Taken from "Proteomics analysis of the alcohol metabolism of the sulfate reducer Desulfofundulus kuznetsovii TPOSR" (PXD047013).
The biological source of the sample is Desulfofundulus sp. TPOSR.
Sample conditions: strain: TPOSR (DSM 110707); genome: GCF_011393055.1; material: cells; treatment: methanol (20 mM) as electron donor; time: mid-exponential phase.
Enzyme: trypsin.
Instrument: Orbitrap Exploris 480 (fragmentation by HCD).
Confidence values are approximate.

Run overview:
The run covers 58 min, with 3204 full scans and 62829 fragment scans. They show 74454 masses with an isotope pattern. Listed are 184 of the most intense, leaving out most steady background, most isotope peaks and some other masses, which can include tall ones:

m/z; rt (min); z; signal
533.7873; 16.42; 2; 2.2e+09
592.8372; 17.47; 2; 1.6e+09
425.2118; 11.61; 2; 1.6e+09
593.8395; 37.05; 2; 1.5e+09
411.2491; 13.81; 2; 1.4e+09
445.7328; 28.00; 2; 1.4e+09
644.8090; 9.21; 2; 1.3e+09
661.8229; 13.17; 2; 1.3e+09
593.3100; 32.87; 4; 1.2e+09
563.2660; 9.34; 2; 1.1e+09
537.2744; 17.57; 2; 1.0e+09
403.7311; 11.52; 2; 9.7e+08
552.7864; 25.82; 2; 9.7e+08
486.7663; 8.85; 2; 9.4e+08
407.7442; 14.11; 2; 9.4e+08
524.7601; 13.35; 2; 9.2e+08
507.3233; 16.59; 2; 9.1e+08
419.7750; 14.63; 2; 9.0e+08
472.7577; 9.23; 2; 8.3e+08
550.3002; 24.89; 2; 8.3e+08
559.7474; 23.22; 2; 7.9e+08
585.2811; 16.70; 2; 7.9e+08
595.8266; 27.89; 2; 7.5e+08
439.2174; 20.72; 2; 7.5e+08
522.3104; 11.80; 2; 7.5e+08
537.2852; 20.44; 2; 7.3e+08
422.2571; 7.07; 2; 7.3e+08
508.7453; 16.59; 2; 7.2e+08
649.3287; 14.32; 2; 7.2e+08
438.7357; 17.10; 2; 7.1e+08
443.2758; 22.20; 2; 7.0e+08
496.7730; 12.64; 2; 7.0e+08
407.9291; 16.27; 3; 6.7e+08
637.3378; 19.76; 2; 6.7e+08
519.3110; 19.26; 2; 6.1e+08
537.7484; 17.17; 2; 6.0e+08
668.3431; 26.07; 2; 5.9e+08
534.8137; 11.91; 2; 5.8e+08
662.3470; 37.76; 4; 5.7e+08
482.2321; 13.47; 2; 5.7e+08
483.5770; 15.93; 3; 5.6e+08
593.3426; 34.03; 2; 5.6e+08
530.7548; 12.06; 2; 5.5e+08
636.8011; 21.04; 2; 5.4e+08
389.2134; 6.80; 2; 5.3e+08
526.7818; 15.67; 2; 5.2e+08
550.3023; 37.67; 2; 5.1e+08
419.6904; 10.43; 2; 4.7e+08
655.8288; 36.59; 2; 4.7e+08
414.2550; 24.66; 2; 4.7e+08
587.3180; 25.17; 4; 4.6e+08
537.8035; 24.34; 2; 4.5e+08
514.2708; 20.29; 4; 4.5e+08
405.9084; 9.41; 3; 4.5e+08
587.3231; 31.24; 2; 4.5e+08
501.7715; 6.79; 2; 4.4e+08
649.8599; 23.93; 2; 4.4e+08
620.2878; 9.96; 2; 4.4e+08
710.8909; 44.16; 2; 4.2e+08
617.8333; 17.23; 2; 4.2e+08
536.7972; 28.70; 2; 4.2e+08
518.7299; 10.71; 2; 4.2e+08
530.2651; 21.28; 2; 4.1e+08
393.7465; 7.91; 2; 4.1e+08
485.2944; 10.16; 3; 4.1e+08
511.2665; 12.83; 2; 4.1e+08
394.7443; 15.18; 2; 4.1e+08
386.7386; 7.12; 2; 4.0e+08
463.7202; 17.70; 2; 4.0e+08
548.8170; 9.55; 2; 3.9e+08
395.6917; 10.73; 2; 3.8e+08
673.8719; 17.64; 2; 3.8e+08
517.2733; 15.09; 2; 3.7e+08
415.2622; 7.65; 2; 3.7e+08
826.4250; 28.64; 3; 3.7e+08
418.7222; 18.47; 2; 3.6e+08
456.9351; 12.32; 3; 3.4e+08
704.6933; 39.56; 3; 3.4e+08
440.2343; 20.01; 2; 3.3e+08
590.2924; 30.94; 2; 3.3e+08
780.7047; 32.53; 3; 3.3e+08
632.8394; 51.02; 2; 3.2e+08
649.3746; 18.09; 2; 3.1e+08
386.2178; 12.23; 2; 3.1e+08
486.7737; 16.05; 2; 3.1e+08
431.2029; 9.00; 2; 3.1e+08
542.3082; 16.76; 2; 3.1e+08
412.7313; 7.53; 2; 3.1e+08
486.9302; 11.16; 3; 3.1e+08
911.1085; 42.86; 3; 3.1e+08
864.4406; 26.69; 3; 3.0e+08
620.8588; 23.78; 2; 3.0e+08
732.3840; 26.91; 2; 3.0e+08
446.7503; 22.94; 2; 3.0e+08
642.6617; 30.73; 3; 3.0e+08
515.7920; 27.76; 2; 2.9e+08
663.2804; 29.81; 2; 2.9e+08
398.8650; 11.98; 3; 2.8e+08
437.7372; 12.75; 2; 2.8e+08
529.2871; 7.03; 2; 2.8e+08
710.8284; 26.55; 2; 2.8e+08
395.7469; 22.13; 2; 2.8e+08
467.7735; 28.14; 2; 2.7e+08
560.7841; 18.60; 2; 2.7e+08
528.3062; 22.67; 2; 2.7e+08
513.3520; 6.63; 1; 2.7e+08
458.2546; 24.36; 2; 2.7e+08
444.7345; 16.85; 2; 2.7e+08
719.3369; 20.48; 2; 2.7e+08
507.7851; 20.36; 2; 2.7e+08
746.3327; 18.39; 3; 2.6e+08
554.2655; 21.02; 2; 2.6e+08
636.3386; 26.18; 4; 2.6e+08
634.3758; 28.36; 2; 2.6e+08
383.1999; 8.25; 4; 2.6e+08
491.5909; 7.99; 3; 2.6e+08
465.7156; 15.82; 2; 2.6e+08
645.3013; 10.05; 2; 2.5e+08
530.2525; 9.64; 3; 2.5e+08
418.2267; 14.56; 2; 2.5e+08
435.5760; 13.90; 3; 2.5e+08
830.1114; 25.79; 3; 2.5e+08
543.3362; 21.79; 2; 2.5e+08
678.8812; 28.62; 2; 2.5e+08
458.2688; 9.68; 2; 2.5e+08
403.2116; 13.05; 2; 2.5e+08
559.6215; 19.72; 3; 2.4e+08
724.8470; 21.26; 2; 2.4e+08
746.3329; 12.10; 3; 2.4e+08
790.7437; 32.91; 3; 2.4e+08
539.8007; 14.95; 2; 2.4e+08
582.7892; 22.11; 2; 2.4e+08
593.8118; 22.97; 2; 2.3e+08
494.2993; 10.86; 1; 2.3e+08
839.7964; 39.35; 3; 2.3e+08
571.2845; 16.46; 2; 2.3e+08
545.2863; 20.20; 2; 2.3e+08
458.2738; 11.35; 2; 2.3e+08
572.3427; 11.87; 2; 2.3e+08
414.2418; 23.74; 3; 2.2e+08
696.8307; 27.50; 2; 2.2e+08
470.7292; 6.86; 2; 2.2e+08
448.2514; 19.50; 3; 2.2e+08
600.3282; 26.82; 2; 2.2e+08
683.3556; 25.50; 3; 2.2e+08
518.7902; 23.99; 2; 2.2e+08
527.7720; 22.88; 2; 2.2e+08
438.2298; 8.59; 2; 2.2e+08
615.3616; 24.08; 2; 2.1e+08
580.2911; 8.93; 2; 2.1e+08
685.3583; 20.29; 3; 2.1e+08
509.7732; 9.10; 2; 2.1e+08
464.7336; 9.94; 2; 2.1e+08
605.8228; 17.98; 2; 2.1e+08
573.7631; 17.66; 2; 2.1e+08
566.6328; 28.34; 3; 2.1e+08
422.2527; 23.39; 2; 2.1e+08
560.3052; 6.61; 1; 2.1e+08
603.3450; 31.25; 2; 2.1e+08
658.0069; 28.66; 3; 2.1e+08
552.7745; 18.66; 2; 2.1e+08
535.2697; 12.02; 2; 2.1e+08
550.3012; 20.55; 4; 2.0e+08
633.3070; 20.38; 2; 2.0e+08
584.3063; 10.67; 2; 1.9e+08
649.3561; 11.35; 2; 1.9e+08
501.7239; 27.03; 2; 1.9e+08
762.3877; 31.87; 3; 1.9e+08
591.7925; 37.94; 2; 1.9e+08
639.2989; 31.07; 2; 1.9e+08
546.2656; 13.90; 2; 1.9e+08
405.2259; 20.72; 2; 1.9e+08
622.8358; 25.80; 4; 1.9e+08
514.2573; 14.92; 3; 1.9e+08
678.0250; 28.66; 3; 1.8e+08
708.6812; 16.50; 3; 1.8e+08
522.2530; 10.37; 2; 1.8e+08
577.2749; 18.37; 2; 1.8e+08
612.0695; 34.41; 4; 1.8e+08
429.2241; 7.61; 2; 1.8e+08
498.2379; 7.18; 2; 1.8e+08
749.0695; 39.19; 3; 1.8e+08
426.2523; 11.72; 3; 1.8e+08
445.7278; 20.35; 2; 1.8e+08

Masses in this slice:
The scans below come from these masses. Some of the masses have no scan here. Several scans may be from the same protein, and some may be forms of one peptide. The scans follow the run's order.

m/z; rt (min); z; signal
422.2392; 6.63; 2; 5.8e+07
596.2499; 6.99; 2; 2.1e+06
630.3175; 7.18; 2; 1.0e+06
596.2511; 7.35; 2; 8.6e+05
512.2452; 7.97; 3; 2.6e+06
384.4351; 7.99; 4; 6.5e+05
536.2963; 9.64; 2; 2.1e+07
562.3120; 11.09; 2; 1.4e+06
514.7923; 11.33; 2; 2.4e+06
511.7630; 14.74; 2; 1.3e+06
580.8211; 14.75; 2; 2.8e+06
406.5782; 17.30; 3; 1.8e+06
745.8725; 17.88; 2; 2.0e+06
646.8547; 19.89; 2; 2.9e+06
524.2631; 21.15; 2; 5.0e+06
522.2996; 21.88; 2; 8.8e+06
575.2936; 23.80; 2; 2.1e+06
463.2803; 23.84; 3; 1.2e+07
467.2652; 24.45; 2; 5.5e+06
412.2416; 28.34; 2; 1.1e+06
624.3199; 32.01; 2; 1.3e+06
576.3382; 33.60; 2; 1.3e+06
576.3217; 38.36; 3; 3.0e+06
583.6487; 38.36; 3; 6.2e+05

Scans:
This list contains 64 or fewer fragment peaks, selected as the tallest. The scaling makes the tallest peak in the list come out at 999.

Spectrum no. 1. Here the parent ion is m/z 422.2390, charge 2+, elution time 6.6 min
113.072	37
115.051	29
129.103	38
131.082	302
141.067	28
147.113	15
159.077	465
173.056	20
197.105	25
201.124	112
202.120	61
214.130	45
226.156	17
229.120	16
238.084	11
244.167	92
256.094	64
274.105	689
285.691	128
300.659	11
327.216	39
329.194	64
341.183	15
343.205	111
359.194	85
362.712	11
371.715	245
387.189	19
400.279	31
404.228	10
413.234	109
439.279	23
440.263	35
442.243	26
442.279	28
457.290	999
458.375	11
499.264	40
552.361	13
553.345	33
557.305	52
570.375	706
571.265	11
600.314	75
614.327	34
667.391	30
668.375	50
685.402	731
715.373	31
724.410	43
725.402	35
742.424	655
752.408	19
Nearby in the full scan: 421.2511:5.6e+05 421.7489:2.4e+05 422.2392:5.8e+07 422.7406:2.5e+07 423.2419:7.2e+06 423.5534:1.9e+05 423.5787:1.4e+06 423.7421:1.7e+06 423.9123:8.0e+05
Explained peaks:
ion	m/z
y1-H2O	129.103
a2	131.082
b2-H2O	141.067
y1	147.113
b2	159.077
int GD	173.056
int DI-CO	201.124
int GR	214.130
y2-H2O	226.156
int DI	229.120
y2	244.167
b3-H2O	256.094
b3	274.105
y5^2+	285.691
b6^2+	300.659
int IGR	327.216
y6^2+	343.205
a4	359.194
y7-H2O^2+	362.712
y7^2+	371.715
b4	387.189
parent-H2O^2+	413.234
y4-H2O	439.279
y4-NH3	440.263
int DIGR	442.243
y4	457.290
y5-NH3	553.345
y5	570.375
b6	600.314
y6-H2O	667.391
y6-NH3	668.375
y6	685.402
y7-H2O	724.410
y7-NH3	725.402
y7	742.424
Best hit: TGDIGRPK (99%)
Protein: Adenylyltransferase and sulfurtransferase (SAMN02745219_01161, A0A1M6EAI1, Desulfofundulus thermosubterraneus)

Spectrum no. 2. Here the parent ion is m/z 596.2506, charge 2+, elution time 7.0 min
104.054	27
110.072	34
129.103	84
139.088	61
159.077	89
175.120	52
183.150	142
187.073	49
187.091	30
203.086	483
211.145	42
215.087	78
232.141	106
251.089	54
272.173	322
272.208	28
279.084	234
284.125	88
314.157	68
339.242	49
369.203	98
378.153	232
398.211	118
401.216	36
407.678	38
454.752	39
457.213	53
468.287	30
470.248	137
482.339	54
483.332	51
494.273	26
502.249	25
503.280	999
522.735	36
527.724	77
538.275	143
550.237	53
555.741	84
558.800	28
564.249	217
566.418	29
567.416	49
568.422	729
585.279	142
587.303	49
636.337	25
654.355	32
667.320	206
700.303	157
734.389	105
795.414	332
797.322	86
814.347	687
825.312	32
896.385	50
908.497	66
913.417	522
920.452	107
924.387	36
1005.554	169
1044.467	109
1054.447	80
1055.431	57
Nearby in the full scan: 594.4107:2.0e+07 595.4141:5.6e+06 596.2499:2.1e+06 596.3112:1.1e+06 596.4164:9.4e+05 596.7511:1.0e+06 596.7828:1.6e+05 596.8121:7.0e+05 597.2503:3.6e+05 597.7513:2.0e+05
Explained peaks:
ion	m/z
imm M	104.054
imm H	110.072
y1	175.120
b2-CH4SO	215.087
y2	232.141
a2	251.089
b2	279.084
b3-CH4SO	314.157
y3	369.203
b3	378.153
y7^2+	407.678
y8^2+	457.213
y4	470.248
y9^2+	522.735
parent-CH4SO^2+	564.249
y5	585.279
y6	700.303
y7-NH3	797.322
y7	814.347
y8-NH3	896.385
y8	913.417
y9	1044.467
Best hit: M[Oxidation]MVNDDTHGR (95%)
Protein: NADH-quinone oxidoreductase subunit E (SAMN02745219_03255, A0A1M6LVU2, Desulfofundulus thermosubterraneus)

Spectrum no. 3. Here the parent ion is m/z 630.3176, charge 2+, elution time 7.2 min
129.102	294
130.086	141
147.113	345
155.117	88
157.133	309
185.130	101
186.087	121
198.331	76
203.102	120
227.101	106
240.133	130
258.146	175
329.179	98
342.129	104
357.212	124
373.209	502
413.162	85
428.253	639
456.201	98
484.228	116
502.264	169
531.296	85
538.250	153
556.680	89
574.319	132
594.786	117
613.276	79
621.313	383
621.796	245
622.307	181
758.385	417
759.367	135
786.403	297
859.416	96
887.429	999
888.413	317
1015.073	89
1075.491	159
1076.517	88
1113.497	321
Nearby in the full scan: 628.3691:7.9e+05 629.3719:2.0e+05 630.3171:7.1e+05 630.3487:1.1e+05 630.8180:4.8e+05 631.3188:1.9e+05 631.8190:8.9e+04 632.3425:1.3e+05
Explained peaks:
ion	m/z
y1-H2O	129.102
y1-NH3	130.086
y1	147.113
a2	157.133
b2	185.130
int EP	227.101
y2-H2O	258.146
int DEP	342.129
b4	373.209
b9-NH3^2+	484.228
y9^2+	538.250
y10^2+	594.786
parent-H2O^2+	621.313
parent-NH3^2+	621.796
b7	758.385
b8	887.429
y9	1075.491
b10	1113.497
Best hit: ALSTRNDEPEK (99%)
Protein: 3-oxoacyl-[acyl-carrier-protein] synthase 2 (SAMN02745219_01232, A0A1M6EKQ5, Desulfofundulus thermosubterraneus)

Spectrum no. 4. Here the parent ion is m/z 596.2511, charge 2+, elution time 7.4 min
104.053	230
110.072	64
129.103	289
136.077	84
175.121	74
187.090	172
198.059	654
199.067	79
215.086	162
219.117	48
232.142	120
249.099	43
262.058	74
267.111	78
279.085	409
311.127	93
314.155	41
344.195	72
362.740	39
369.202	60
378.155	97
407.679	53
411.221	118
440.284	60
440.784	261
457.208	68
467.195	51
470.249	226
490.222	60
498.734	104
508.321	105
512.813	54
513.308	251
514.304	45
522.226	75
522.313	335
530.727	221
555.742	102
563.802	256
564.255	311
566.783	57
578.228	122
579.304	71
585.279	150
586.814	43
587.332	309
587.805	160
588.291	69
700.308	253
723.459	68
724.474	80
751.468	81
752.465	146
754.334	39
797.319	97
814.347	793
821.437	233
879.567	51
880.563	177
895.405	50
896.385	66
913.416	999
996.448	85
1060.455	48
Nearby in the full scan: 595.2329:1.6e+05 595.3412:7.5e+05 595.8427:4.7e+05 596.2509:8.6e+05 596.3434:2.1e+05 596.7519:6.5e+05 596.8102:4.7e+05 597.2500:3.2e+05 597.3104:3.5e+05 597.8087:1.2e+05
The same precursor as scan 2 and at about the same time. A modification may sit on another residue here, which would move the fragments between the two sites. The peaks in common include that scan's y3, y4, y5, y6, y7, y7^2+, y8 and y8^2+.
Explained peaks:
ion	m/z
imm M	104.053
imm H	110.072
y1	175.121
b2-CH4SO	215.086
y2	232.142
b2	279.085
b3-CH4SO	314.155
y3	369.202
b3	378.155
y7^2+	407.679
y8^2+	457.208
y4	470.249
y9-CH4SO^2+	498.734
y9-NH3^2+	522.226
y9^2+	530.727
parent-CH4SO^2+	564.255
y5	585.279
y6	700.308
y7-NH3	797.319
y7	814.347
y8-H2O	895.405
y8-NH3	896.385
y8	913.416
y9	1060.455
Best hit: MM[Oxidation]VNDDTHGR (99%)
Protein: NADH-quinone oxidoreductase subunit E (SAMN02745219_03255, A0A1M6LVU2, Desulfofundulus thermosubterraneus)

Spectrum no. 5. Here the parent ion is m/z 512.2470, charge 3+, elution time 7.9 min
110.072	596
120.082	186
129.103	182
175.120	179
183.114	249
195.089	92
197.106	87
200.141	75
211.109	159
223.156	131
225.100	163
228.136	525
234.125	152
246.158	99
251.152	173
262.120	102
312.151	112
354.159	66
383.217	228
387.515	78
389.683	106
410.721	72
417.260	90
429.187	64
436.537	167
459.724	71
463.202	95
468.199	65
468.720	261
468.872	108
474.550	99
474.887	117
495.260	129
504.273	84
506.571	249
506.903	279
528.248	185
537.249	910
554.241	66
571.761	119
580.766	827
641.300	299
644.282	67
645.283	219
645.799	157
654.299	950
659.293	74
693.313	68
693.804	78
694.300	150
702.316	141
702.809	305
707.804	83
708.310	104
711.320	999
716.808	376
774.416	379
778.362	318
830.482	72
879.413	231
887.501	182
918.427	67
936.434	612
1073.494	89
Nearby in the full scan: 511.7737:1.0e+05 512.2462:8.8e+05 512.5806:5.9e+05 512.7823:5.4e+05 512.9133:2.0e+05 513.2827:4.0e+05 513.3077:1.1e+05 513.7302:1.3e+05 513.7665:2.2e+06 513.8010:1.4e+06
Explained peaks:
ion	m/z
imm H	110.072
imm F	120.082
y1	175.120
int HG	195.089
int SH-CO	197.106
a2	200.141
b2-NH3	211.109
int SH	225.100
b2	228.136
int NF-CO	234.125
y2	246.158
int NF	262.120
y5-H2O^2+	312.151
y3	383.217
y10^3+	387.515
y6^2+	389.683
int FSHG	429.187
y11^3+	436.537
y8^2+	468.720
y12^3+	474.550
y12^3+ iso1	474.887
parent-NH3^3+	506.571
parent-NH3^3+ iso1	506.903
y9-H2O^2+	528.248
y9^2+	537.249
y10-H2O^2+	571.761
y10^2+	580.766
y5	641.300
b11^2+	645.283
y11^2+	654.299
y12-H2O^2+	702.316
y12-NH3^2+	702.809
y12^2+	711.320
y6	778.362
y7	879.413
y8-H2O	918.427
y8	936.434
y9	1073.494
Best hit: LNFSHGTHEEHAR (99%)
Protein: Pyruvate kinase (SAMN02745219_02798, A0A1M6K6L6, Desulfofundulus thermosubterraneus)

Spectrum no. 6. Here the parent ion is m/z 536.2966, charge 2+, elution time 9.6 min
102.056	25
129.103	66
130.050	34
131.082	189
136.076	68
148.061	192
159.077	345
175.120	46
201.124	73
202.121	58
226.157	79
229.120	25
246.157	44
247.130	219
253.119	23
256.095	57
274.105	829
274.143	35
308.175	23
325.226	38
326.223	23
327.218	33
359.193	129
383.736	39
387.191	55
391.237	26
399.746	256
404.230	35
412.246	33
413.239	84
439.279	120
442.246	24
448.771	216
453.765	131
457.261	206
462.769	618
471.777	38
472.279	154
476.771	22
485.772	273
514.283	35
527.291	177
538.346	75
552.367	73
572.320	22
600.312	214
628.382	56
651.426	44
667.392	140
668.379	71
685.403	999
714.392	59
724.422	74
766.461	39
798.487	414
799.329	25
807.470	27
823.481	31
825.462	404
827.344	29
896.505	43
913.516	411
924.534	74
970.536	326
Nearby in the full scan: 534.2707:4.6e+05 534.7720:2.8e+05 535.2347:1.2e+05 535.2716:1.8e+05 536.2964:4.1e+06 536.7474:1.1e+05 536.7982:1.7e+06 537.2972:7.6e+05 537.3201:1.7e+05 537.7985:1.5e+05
Compared with scan 1, the neutral mass is about 228.12 Da heavier. Recurring here: scan 1's b2, b3, b4 and b6. Moved by the same mass, divided by the ion's charge: that scan's y2 to 472.279 (y4 here), y4 to 685.403 (y6 here), y5 to 798.487 (y7 here), y5^2+ to 399.746 (y7^2+ here), y6 to 913.516 (y8 here).
Explained peaks:
ion	m/z
imm E	102.056
y1-H2O	130.050
a2	131.082
y1	148.061
b2	159.077
int PK	226.157
y2-H2O	229.120
y2	247.130
b3-H2O	256.095
b3	274.105
int PKV	325.226
int IGR	327.218
a4	359.193
b4	387.191
y7-NH3^2+	391.237
y7^2+	399.746
b8-H2O^2+	404.230
b8^2+	413.239
int GRPK	439.279
int DIGR	442.246
b9-H2O^2+	453.765
y8^2+	457.261
b9^2+	462.769
y4	472.279
y9-H2O^2+	476.771
y9^2+	485.772
parent-H2O^2+	527.291
a6	572.320
b6	600.312
y5	628.382
y6-H2O	667.392
y6-NH3	668.379
y6	685.403
y7	798.487
b8	825.462
y8	913.516
b9	924.534
y9	970.536
Best hit: TGDIGRPKVE (99%)
Protein: Adenylyltransferase and sulfurtransferase (SAMN02745219_01161, A0A1M6EAI1, Desulfofundulus thermosubterraneus)

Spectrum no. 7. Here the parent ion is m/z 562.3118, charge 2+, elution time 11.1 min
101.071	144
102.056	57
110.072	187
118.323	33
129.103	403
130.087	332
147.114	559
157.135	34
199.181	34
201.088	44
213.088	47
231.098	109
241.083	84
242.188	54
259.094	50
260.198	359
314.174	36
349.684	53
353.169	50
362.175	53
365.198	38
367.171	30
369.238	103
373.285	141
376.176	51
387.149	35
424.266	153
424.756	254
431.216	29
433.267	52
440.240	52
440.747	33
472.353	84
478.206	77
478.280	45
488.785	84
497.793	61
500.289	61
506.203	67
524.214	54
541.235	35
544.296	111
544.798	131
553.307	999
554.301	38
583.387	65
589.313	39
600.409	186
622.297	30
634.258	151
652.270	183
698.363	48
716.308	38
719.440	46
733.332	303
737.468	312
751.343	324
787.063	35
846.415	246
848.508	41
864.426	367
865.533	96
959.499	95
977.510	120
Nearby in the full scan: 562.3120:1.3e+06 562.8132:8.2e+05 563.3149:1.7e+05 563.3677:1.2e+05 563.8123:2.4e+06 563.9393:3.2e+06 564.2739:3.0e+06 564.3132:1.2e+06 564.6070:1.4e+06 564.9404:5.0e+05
Explained peaks:
ion	m/z
imm Q	101.071
a1	102.056
imm H	110.072
y1-H2O	129.103
y1-NH3	130.087
y1	147.114
a2	231.098
b2-H2O	241.083
y2-H2O	242.188
b2	259.094
y2	260.198
int HQV	365.198
b6-H2O^2+	367.171
y6^2+	369.238
y3	373.285
b6^2+	376.176
b3	387.149
y7-NH3^2+	424.756
y7^2+	433.267
y4	472.353
int HQVL	478.280
y8-H2O^2+	488.785
y8^2+	497.793
b4-H2O	506.203
b4	524.214
parent-H2O^2+	553.307
y5-NH3	583.387
y5	600.409
b5-H2O	634.258
b5	652.270
b6-H2O	733.332
y6	737.468
b6	751.343
b7-H2O	846.415
y7-NH3	848.508
b7	864.426
y7	865.533
b8-H2O	959.499
b8	977.510
Best hit: EEQHQVLLK (99%)
Protein: 3-oxoacyl-[acyl-carrier-protein] synthase 2 (SAMN02745219_01232, A0A1M6EKQ5, Desulfofundulus thermosubterraneus)

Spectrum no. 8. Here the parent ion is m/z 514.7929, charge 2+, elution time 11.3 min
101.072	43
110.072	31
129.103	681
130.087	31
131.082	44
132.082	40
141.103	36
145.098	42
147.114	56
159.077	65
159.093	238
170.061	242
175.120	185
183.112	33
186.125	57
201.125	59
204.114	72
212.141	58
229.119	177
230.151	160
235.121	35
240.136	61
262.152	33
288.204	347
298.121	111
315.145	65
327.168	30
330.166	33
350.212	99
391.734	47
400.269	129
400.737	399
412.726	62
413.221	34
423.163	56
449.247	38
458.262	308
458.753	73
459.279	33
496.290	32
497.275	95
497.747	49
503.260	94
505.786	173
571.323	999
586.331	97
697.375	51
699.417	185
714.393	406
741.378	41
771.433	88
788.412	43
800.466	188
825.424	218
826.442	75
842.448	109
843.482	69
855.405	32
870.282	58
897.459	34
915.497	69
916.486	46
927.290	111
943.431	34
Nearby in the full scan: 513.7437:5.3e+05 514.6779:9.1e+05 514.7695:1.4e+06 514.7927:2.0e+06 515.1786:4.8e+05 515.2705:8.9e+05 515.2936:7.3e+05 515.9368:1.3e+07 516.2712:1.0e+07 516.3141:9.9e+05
Explained peaks:
ion	m/z
y1	175.120
int KG	186.125
a2	201.125
int TK-H2O	212.141
b2	229.119
int TK	230.151
y2	288.204
b3	330.166
y6^2+	350.212
y7-H2O^2+	391.734
y7^2+	400.737
y8-H2O^2+	449.247
b4	458.262
y4-H2O	496.290
b5-H2O	497.275
parent-H2O^2+	505.786
y5	571.323
y6	699.417
b7	741.378
y7	800.466
y8	915.497
Best hit: LDTKGPEIR (99%)
Protein: Pyruvate kinase (SAMN02745219_02798, A0A1M6K6L6, Desulfofundulus thermosubterraneus)

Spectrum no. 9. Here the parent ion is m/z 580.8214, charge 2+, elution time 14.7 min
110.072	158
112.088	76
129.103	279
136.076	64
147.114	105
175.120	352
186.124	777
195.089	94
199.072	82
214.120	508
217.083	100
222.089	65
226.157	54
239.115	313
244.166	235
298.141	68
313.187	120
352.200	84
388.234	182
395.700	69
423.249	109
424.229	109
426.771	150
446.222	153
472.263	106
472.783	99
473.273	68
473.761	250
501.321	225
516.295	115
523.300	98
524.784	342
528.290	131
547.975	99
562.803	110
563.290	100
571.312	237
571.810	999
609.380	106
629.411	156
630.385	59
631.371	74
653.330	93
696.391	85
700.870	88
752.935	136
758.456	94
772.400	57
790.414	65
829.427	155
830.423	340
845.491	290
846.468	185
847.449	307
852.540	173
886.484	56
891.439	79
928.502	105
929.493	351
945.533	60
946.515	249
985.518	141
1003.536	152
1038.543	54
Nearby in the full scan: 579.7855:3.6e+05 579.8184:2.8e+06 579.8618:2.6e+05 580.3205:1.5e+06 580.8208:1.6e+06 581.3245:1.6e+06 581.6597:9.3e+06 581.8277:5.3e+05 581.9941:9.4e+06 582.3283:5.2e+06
Explained peaks:
ion	m/z
imm R-NH3	112.088
y1	175.120
b2-H2O	199.072
int GVG	214.120
b2	217.083
b3-H2O	298.141
y4	388.234
y8^2+	423.249
y9^2+	472.783
y5	501.321
y10^2+	516.295
parent-H2O^2+	571.810
y6	629.411
y7	758.456
b8	830.423
y8	845.491
b9	929.493
Best hit: ESVSEKLGVGR (99%)
Protein: NADH-quinone oxidoreductase subunit E (SAMN02745219_03255, A0A1M6LVU2, Desulfofundulus thermosubterraneus)

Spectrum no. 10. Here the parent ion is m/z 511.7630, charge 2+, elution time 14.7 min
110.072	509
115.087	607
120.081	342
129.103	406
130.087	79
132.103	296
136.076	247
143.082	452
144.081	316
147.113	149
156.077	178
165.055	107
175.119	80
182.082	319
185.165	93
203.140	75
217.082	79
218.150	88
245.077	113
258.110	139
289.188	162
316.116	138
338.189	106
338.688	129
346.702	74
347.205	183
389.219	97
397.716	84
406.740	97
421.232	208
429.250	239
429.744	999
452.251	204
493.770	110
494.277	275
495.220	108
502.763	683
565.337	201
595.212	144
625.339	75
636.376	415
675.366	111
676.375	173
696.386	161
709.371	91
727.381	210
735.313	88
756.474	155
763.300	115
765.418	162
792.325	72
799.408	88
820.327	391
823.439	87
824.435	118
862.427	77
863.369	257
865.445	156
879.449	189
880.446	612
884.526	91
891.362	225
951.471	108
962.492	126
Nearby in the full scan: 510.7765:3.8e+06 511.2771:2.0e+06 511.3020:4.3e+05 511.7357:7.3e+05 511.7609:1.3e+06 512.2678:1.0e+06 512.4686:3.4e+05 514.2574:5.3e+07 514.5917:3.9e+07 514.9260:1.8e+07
Explained peaks:
ion	m/z
a2	115.087
y1-H2O	129.103
y1-NH3	130.087
imm Y	136.076
b2	143.082
y1	147.113
y2	218.150
b3	258.110
y3	289.188
int ADE	316.116
y4	452.251
parent-H2O^2+	502.763
y5	565.337
y6	636.376
y7	765.418
y8-H2O	862.427
y8	880.446
Best hit: AADEALYAAK (99%)
Protein: Diguanylate cyclase (GFC01_03175, A0A6N7INV5, Desulfofundulus thermobenzoicus)

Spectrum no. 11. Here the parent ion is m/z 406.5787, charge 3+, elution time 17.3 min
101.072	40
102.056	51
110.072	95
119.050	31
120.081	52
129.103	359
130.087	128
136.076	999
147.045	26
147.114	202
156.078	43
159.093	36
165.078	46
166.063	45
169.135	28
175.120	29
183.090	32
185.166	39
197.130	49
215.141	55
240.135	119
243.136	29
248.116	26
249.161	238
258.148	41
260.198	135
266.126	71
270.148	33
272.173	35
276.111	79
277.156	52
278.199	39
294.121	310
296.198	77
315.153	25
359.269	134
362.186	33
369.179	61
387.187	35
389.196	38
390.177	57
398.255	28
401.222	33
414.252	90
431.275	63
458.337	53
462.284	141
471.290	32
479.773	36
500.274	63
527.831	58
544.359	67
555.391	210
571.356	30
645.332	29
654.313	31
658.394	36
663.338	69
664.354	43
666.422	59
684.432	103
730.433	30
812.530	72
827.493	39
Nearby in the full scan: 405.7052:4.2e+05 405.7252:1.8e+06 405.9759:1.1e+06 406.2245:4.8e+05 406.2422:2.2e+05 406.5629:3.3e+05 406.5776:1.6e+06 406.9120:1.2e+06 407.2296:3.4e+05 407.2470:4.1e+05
Explained peaks:
ion	m/z
imm E	102.056
y1-H2O	129.103
y1-NH3	130.087
imm Y	136.076
y1	147.114
int PV-CO	169.135
int PV	197.130
int LE-CO	215.141
int EK-H2O	240.135
int LE	243.136
a2	249.161
int EK	258.148
y2	260.198
b2	277.156
y5^2+	278.199
int PVV	296.198
y3	359.269
int EKE-H2O	369.179
int EKE	387.187
y7-NH3^2+	398.255
y4	458.337
y8-H2O^2+	462.284
y8^2+	471.290
b8^2+	479.773
int LEKE	500.274
y9^2+	527.831
y5	555.391
b5-H2O	645.332
b5	663.338
y6-H2O	666.422
y6	684.432
y7	812.530
Best hit: YLEKEPVVLK (99%)
Protein: Pyruvate kinase (SAMN02745219_02798, A0A1M6K6L6, Desulfofundulus thermosubterraneus)

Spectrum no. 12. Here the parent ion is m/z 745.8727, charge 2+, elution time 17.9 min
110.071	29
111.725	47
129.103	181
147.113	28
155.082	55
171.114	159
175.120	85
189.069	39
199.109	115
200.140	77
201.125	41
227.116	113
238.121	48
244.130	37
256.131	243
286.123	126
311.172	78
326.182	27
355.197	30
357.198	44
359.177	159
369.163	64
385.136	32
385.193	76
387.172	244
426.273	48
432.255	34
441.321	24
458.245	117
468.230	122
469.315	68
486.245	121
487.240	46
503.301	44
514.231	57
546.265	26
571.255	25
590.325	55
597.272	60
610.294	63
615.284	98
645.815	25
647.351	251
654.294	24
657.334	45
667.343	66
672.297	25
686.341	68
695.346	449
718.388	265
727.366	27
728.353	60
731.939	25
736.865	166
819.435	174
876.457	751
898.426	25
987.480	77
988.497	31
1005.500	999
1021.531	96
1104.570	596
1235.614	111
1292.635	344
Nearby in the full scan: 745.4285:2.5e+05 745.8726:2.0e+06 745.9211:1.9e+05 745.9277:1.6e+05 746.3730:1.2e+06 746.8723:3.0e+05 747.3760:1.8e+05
Explained peaks:
ion	m/z
int PG	155.082
a2	171.114
y1	175.120
int GM	189.069
b2	199.109
int SL	201.125
b3-H2O	238.121
b3	256.131
int PGM	286.123
a4	359.177
b4-H2O	369.163
int PGMV	385.193
b4	387.172
y4	432.255
a5	458.245
b5-H2O	468.230
b5	486.245
y5	503.301
int PGMVEG	571.255
y6	590.325
b6-H2O	597.272
b6	615.284
y7	647.351
b7-H2O	654.294
y15-H2O^2+	686.341
y15^2+	695.346
y8	718.388
parent-H2O^2+	736.865
y9	819.435
y10	876.457
y11	1005.500
y12	1104.570
y13	1235.614
y14	1292.635
Best hit: TPGMVEGTAGSAGSLR (99%)
Protein: Cell shape-determining protein MreC (SAMN02745219_01493, A0A1M6FJU9, Desulfofundulus thermosubterraneus)

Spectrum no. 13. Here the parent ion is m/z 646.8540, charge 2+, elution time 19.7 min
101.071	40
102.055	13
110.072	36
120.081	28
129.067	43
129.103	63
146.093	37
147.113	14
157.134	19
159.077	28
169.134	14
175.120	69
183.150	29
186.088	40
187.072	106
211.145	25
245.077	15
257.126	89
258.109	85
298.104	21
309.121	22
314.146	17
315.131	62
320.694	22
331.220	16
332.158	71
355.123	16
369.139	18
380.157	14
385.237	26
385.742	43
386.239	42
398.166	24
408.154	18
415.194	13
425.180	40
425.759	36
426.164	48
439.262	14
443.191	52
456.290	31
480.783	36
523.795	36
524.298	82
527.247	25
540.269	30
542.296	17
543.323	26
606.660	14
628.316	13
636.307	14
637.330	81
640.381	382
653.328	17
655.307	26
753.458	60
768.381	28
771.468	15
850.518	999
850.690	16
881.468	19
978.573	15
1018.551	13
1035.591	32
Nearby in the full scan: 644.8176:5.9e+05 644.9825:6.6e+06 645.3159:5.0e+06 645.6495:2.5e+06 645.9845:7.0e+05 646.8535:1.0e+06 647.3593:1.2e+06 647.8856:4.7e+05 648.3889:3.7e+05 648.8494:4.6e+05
Explained peaks:
ion	m/z
imm Q	101.071
imm E	102.055
int AG	129.067
a2	159.077
y1	175.120
int PL-CO	183.150
int GQ	186.088
b2	187.072
int PL	211.145
int AGQ	257.126
b3	258.109
b4	315.131
y6^2+	320.694
a5	415.194
b5-H2O	425.180
y8^2+	425.759
b5-NH3	426.164
y4-NH3	439.262
b5	443.191
y4	456.290
y9-H2O^2+	480.783
y5	543.323
b7-NH3	636.307
y6	640.381
b7	653.328
y7	753.458
y8	850.518
y9	978.573
y10	1035.591
Best hit: GEAGQPLPSPALR (99%)
Protein: Copper-exporting P-type ATPase (SAMN02745219_00061, A0A1M6A907, Desulfofundulus thermosubterraneus)

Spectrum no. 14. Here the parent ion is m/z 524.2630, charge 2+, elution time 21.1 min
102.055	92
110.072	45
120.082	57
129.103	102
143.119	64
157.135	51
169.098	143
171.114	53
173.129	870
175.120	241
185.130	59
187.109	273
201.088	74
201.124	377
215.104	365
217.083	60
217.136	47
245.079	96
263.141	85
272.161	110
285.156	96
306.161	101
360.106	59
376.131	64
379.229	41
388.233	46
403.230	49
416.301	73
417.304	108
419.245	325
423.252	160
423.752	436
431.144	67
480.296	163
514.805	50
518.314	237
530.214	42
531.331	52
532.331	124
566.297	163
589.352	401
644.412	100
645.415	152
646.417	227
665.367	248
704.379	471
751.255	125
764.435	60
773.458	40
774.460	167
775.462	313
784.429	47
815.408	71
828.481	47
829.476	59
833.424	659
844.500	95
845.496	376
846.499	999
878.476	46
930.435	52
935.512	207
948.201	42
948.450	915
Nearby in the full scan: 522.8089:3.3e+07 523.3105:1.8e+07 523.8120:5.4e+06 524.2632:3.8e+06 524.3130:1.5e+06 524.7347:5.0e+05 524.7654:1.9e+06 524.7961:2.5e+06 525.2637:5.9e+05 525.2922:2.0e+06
Explained peaks: no assignments
Best hit: no reliable match
A peptide near this m/z would explain some peaks: IGNVVYIDR (2+), giving b2 171.114, y1 175.120, b3 285.156, y3 403.230, y4 566.297, y6 764.435, y7 878.476

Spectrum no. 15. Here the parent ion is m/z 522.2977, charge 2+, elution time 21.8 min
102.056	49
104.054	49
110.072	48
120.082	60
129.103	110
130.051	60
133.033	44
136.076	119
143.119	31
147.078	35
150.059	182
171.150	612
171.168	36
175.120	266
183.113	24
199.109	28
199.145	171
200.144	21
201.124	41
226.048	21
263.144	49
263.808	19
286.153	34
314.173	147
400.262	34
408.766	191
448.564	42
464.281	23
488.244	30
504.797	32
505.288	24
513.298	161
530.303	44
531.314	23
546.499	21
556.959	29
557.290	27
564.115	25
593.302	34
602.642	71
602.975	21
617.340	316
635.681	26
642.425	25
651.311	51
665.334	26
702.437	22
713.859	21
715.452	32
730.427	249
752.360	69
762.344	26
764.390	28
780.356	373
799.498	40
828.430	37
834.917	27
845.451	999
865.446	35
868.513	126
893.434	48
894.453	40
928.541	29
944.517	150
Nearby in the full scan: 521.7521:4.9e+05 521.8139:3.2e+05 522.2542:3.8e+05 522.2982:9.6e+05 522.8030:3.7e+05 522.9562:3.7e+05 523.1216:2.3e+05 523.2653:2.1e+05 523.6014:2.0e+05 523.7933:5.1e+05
Explained peaks:
ion	m/z
a2	171.150
y1	175.120
int LS-H2O	183.113
b2	199.145
int LS	201.124
y2-NH3	286.153
b3	314.173
parent-H2O^2+	513.298
y4	530.303
y5	617.340
y6	730.427
y7-NH3	828.430
y7	845.451
y8	944.517
Best hit: VVDLSNLQR (99%)
Protein: Adenylyltransferase and sulfurtransferase (SAMN02745219_01161, A0A1M6EAI1, Desulfofundulus thermosubterraneus)

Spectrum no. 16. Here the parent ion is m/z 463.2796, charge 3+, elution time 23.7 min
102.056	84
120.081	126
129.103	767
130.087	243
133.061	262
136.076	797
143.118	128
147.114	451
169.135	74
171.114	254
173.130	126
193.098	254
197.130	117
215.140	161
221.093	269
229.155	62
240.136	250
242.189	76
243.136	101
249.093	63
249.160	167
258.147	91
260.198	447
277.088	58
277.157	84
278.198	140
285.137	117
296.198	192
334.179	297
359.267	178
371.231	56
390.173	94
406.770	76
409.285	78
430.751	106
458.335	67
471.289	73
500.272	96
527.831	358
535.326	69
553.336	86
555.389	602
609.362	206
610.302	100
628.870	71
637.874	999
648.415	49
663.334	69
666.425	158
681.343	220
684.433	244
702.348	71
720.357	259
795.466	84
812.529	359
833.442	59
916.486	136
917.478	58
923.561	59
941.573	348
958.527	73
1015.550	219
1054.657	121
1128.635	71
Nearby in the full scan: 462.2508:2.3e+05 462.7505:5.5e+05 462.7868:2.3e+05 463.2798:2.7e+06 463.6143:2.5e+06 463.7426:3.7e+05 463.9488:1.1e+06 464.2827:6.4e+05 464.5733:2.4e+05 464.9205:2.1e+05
Against scan 11, this peptide measures about 170.10 Da heavier. Shared peaks include that scan's y3, y4, y5, y5^2+, y6, y7, y8^2+ and y9^2+. Shifted by that mass: that scan's b5 to 833.442 (b7 here).
Explained peaks:
ion	m/z
imm E	102.056
y1-H2O	129.103
y1-NH3	130.087
imm Y	136.076
a2	143.118
y1	147.114
int PV-CO	169.135
b2	171.114
int GY-CO	193.098
int PV	197.130
int LE-CO	215.140
int GY	221.093
int EK-H2O	240.136
y2-H2O	242.189
int LE	243.136
int YL-CO	249.160
int EK	258.147
y2	260.198
int YL	277.157
y5^2+	278.198
int PVV	296.198
b3	334.179
y3	359.267
int LEK	371.231
y7^2+	406.770
int PVVL	409.285
y4	458.335
y8^2+	471.289
int LEKE	500.272
y9^2+	527.831
y5	555.389
y10^2+	609.362
y11-H2O^2+	628.870
y11^2+	637.874
y6-H2O	666.425
y6	684.433
y7	812.529
b7	833.442
y8-H2O	923.561
y8	941.573
y9	1054.657
b10	1128.635
Best hit: LGYLEKEPVVLK (99%)
Protein: Pyruvate kinase (SAMN02745219_02798, A0A1M6K6L6, Desulfofundulus thermosubterraneus)

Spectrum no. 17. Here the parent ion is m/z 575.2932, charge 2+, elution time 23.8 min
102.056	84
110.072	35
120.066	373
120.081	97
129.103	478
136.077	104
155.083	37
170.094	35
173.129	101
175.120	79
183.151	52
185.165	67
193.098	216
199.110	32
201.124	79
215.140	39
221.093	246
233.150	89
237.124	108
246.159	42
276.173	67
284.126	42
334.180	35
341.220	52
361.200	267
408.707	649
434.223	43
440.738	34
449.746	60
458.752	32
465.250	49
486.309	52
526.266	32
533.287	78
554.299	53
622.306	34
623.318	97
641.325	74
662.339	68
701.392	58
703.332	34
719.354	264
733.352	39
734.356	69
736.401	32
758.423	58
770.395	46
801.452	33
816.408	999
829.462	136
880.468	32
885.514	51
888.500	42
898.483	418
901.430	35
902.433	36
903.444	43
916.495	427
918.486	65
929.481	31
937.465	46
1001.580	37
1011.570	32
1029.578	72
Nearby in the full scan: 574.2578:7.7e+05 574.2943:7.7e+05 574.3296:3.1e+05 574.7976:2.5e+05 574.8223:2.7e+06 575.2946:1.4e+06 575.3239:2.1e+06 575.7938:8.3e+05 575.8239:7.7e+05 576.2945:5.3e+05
Explained peaks:
ion	m/z
imm E	102.056
imm Y	136.077
y1	175.120
a2	193.098
b2	221.093
int PGE	284.126
b3	334.180
y7^2+	408.707
y3	434.223
y8^2+	465.250
y4	533.287
y5	662.339
y6	719.354
y7	816.408
y8	929.481
Best hit: GYLPGEVMQR (99%)
Protein: NADH-quinone oxidoreductase subunit E (SAMN02745219_03255, A0A1M6LVU2, Desulfofundulus thermosubterraneus)

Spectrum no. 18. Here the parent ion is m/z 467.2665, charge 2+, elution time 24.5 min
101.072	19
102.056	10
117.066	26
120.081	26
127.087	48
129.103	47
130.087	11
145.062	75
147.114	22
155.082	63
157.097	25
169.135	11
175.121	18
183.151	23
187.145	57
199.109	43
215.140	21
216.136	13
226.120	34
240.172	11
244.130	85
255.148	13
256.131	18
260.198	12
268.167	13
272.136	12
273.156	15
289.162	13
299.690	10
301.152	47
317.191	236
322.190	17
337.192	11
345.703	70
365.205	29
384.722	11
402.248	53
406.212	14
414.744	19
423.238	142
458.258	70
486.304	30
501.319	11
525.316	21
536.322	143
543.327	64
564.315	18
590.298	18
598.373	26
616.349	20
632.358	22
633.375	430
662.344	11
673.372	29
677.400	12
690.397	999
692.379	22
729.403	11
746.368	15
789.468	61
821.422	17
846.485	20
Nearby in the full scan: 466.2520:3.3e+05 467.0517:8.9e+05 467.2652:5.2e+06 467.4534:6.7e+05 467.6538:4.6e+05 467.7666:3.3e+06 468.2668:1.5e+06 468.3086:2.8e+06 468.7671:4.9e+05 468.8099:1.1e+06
Explained peaks:
ion	m/z
a2	117.066
imm F	120.081
int GP-CO	127.087
int GV-CO	129.103
b2	145.062
int GP	155.082
int GV	157.097
int IT-CO	187.145
int IT	215.140
a3	216.136
b3-H2O	226.120
b3	244.130
int GPI	268.167
a4	273.156
b4	301.152
y5^2+	317.191
y2	322.190
y6-NH3^2+	337.192
y6^2+	345.703
b8^2+	384.722
y3-NH3	406.212
y8-H2O^2+	414.744
y3	423.238
parent-H2O^2+	458.258
y4	536.322
y5-NH3	616.349
y5	633.375
y6-NH3	673.372
y6	690.397
y7	789.468
y8	846.485
Best hit: SGVGPITRF (90%)
Protein: 3-oxoacyl-[acyl-carrier-protein] synthase 2 (SAMN02745219_01232, A0A1M6EKQ5, Desulfofundulus thermosubterraneus)

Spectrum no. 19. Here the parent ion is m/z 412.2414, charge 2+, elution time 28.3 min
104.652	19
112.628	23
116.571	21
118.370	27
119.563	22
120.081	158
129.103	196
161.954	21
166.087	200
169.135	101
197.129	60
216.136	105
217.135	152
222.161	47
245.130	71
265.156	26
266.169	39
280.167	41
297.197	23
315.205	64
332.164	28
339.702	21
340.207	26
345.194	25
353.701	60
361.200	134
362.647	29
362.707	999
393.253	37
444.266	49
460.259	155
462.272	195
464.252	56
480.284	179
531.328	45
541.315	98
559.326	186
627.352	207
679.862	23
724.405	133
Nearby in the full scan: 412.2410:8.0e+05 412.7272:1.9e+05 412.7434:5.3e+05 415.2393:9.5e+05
Explained peaks:
ion	m/z
imm F	120.081
y1	166.087
a2	169.135
b2	197.129
int SK	216.136
int PF-CO	217.135
int PF	245.130
y2	265.156
b5^2+	280.167
int SKV	315.205
int PFS	332.164
y6-H2O^2+	353.701
y6^2+	362.707
y3	393.253
int PFSK	460.259
y4-H2O	462.272
y4	480.284
a5	531.328
b5-H2O	541.315
b5	559.326
y5	627.352
y6	724.405
Best hit: VPFSKVF (99%)
Protein: NADH-quinone oxidoreductase subunit E (SAMN02745219_03255, A0A1M6LVU2, Desulfofundulus thermosubterraneus)

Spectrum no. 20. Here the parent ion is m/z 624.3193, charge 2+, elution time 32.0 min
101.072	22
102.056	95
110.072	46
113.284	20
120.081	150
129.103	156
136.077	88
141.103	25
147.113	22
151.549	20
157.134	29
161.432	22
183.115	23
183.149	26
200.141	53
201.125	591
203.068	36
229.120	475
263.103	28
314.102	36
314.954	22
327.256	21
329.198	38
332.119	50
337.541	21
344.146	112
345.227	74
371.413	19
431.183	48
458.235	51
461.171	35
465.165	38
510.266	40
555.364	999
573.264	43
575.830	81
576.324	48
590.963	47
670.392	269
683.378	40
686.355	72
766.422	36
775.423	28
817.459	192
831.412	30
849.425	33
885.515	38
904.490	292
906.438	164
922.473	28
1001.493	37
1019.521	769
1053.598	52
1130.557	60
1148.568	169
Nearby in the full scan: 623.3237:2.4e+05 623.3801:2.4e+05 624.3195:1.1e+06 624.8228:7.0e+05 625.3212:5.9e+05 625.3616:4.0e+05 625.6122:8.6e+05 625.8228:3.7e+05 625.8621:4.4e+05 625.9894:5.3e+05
Explained peaks:
ion	m/z
imm E	102.056
imm Y	136.077
a2	201.125
b2	229.120
y3	329.198
y4	458.235
y9^2+	510.266
y5	573.264
y6	686.355
y7-H2O	831.412
y7	849.425
y8	906.438
y9-H2O	1001.493
y9	1019.521
Best hit: DIIGYLDEPGR (99%)
Protein: DNA mismatch repair protein MutL (mutL, A0A1M6BMI6, Desulfofundulus thermosubterraneus)

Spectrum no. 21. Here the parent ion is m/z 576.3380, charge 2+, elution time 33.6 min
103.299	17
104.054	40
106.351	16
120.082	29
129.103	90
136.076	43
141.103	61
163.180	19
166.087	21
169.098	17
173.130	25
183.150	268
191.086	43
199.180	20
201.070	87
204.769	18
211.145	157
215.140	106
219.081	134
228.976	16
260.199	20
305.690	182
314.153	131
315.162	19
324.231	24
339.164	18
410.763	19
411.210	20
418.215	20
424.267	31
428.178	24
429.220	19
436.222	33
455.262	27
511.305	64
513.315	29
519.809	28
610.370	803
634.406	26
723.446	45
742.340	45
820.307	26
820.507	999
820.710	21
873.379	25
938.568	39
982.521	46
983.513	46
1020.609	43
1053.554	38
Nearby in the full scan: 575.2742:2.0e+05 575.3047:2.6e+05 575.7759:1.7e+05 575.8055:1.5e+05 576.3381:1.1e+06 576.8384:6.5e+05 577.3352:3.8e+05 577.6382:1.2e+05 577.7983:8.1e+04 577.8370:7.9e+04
Explained peaks:
ion	m/z
imm M	104.054
y2-H2O	169.098
int IP-CO	183.150
a2	191.086
b2-H2O	201.070
int IP	211.145
b2	219.081
y6^2+	305.690
b3-H2O	314.153
int IPI	324.231
y8^2+	410.763
b4-H2O	411.210
int PGLR	424.267
b4	429.220
y5	513.315
y6	610.370
int PIPGLR	634.406
y7	723.446
y8	820.507
y10	1020.609
Best hit: MSIPIPGLRPA (99%)
Protein: HepT-like domain-containing protein (SAMN02745219_00737, A0A1M6CRM8, Desulfofundulus thermosubterraneus)

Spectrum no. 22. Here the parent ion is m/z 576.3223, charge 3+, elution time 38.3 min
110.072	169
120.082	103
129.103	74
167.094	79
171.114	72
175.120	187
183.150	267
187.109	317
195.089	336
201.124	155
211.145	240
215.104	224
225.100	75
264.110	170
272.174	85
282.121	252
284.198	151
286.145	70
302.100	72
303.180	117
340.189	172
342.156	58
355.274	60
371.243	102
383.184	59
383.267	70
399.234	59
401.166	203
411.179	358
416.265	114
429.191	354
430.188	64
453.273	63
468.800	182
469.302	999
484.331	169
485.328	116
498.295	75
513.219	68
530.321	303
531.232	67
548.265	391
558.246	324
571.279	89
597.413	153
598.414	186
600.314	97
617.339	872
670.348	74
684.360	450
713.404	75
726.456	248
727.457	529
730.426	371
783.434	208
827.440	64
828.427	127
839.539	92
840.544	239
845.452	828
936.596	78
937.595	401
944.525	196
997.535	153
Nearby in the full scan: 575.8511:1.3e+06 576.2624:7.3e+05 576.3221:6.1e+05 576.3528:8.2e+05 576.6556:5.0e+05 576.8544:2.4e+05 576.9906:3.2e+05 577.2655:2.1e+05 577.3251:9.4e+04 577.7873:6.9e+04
Against scan 15, this peptide measures about 683.36 Da heavier. Recurring here: scan 15's y1, y5, y6, y7 and y8. Shifted by that mass: scan 15's b3 to 997.535 (b10 here).
Explained peaks:
ion	m/z
b2	171.114
y1	175.120
b3	284.198
int DAD	302.100
y2	303.180
a4	355.274
b4	383.267
y3-NH3	399.234
int VDAD	401.166
y3	416.265
b5	498.295
y5-NH3	600.314
y5	617.339
b7	684.360
y6-NH3	713.404
y6	730.426
b8	783.434
y7-H2O	827.440
y7-NH3	828.427
y7	845.452
y8	944.525
b10	997.535
Best hit: LGLVDADVVDLSNLQR (99%)
Protein: Adenylyltransferase and sulfurtransferase (SAMN02745219_01161, A0A1M6EAI1, Desulfofundulus thermosubterraneus)

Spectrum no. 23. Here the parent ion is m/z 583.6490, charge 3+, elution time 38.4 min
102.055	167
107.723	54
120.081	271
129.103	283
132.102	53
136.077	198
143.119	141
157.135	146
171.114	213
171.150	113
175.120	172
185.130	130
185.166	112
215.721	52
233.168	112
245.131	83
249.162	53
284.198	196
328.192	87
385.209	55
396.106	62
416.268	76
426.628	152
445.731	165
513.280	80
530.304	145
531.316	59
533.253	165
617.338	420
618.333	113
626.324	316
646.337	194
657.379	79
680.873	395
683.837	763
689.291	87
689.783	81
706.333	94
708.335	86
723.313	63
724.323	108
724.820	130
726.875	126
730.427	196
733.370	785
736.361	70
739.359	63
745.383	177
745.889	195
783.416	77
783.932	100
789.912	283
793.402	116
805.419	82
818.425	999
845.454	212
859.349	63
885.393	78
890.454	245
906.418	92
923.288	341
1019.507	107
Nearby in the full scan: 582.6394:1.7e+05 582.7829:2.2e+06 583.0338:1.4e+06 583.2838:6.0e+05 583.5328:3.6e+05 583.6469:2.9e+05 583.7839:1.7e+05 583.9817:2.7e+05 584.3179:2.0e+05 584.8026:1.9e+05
Compared with scan 22, this peptide measures about 21.98 Da heavier. Recurring here: that scan's b2, b3, y1, y3, y5, y6 and y7. Moved by the same mass: that scan's b8 to 805.419, b10 to 1019.507.
Explained peaks:
ion	m/z
a2	143.119
b2	171.114
y1	175.120
b3	284.198
int GLVD	385.209
y3	416.268
y4-NH3	513.280
y4	530.304
y5	617.338
y11^2+	626.324
y12^2+	683.837
y6	730.427
y13^2+	733.370
y14^2+	789.912
b8	805.419
y15^2+	818.425
y7	845.454
b10	1019.507
Best hit: LGLVDADVVDLSNLQR plus a sodium ion in place of a proton (+21.982 Da), site not determined (90%)
Protein: Adenylyltransferase and sulfurtransferase (SAMN02745219_01161, A0A1M6EAI1, Desulfofundulus thermosubterraneus)

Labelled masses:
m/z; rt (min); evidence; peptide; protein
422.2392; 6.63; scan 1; TGDIGRPK; Adenylyltransferase and sulfurtransferase (A0A1M6EAI1)
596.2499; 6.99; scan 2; M[Oxidation]MVNDDTHGR; NADH-quinone oxidoreductase subunit E (A0A1M6LVU2)
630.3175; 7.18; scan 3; ALSTRNDEPEK; 3-oxoacyl-[acyl-carrier-protein] synthase 2 (A0A1M6EKQ5)
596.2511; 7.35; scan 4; MM[Oxidation]VNDDTHGR; NADH-quinone oxidoreductase subunit E (A0A1M6LVU2)
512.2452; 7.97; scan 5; LNFSHGTHEEHAR; Pyruvate kinase (A0A1M6K6L6)
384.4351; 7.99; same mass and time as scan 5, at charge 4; LNFSHGTHEEHAR; Pyruvate kinase (A0A1M6K6L6)
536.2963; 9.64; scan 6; TGDIGRPKVE; Adenylyltransferase and sulfurtransferase (A0A1M6EAI1)
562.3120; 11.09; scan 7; EEQHQVLLK; 3-oxoacyl-[acyl-carrier-protein] synthase 2 (A0A1M6EKQ5)
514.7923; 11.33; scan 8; LDTKGPEIR; Pyruvate kinase (A0A1M6K6L6)
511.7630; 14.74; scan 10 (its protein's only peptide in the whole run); AADEALYAAK; Diguanylate cyclase (A0A6N7INV5) (rests on one peptide)
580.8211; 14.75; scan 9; ESVSEKLGVGR; NADH-quinone oxidoreductase subunit E (A0A1M6LVU2)
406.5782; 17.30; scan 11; YLEKEPVVLK; Pyruvate kinase (A0A1M6K6L6)
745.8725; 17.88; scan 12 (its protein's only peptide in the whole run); TPGMVEGTAGSAGSLR; Cell shape-determining protein MreC (A0A1M6FJU9) (rests on one peptide)
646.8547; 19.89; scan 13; GEAGQPLPSPALR; Copper-exporting P-type ATPase (A0A1M6A907)
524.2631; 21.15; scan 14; unknown; -
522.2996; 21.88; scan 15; VVDLSNLQR; Adenylyltransferase and sulfurtransferase (A0A1M6EAI1)
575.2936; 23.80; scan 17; GYLPGEVMQR; NADH-quinone oxidoreductase subunit E (A0A1M6LVU2)
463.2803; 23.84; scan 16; LGYLEKEPVVLK; Pyruvate kinase (A0A1M6K6L6)
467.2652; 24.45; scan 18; SGVGPITRF; 3-oxoacyl-[acyl-carrier-protein] synthase 2 (A0A1M6EKQ5)
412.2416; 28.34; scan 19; VPFSKVF; NADH-quinone oxidoreductase subunit E (A0A1M6LVU2)
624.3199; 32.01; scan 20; DIIGYLDEPGR; mutL
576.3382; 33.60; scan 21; MSIPIPGLRPA; HepT-like domain-containing protein (A0A1M6CRM8)
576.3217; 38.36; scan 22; LGLVDADVVDLSNLQR; Adenylyltransferase and sulfurtransferase (A0A1M6EAI1)
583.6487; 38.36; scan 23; LGLVDADVVDLSNLQR with a sodium ion in place of a proton (+21.982 Da) (unlocalised); Adenylyltransferase and sulfurtransferase (A0A1M6EAI1)

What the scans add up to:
- Scans 1, 6, 15, 22 and 23: 4 peptides of Adenylyltransferase and sulfurtransferase (SAMN02745219_01161, A0A1M6EAI1, Desulfofundulus thermosubterraneus). These scans cover residues 58-73 and 79-88 of its 248 residues.
- Scans 2, 4, 9, 17 and 19: 4 peptides of NADH-quinone oxidoreductase subunit E (SAMN02745219_03255, A0A1M6LVU2, Desulfofundulus thermosubterraneus). These scans cover residues 43-52, 59-65, 102-112 and 138-147 of its 161 residues.
- Scans 3, 7 and 18: 3 peptides of 3-oxoacyl-[acyl-carrier-protein] synthase 2 (SAMN02745219_01232, A0A1M6EKQ5, Desulfofundulus thermosubterraneus). These scans cover residues 32-40, 115-123 and 207-217 of its 411 residues.
- Scans 5, 8, 11 and 16: 4 peptides of Pyruvate kinase (SAMN02745219_02798, A0A1M6K6L6, Desulfofundulus thermosubterraneus). These scans cover residues 33-45 and 65-85 of its 583 residues.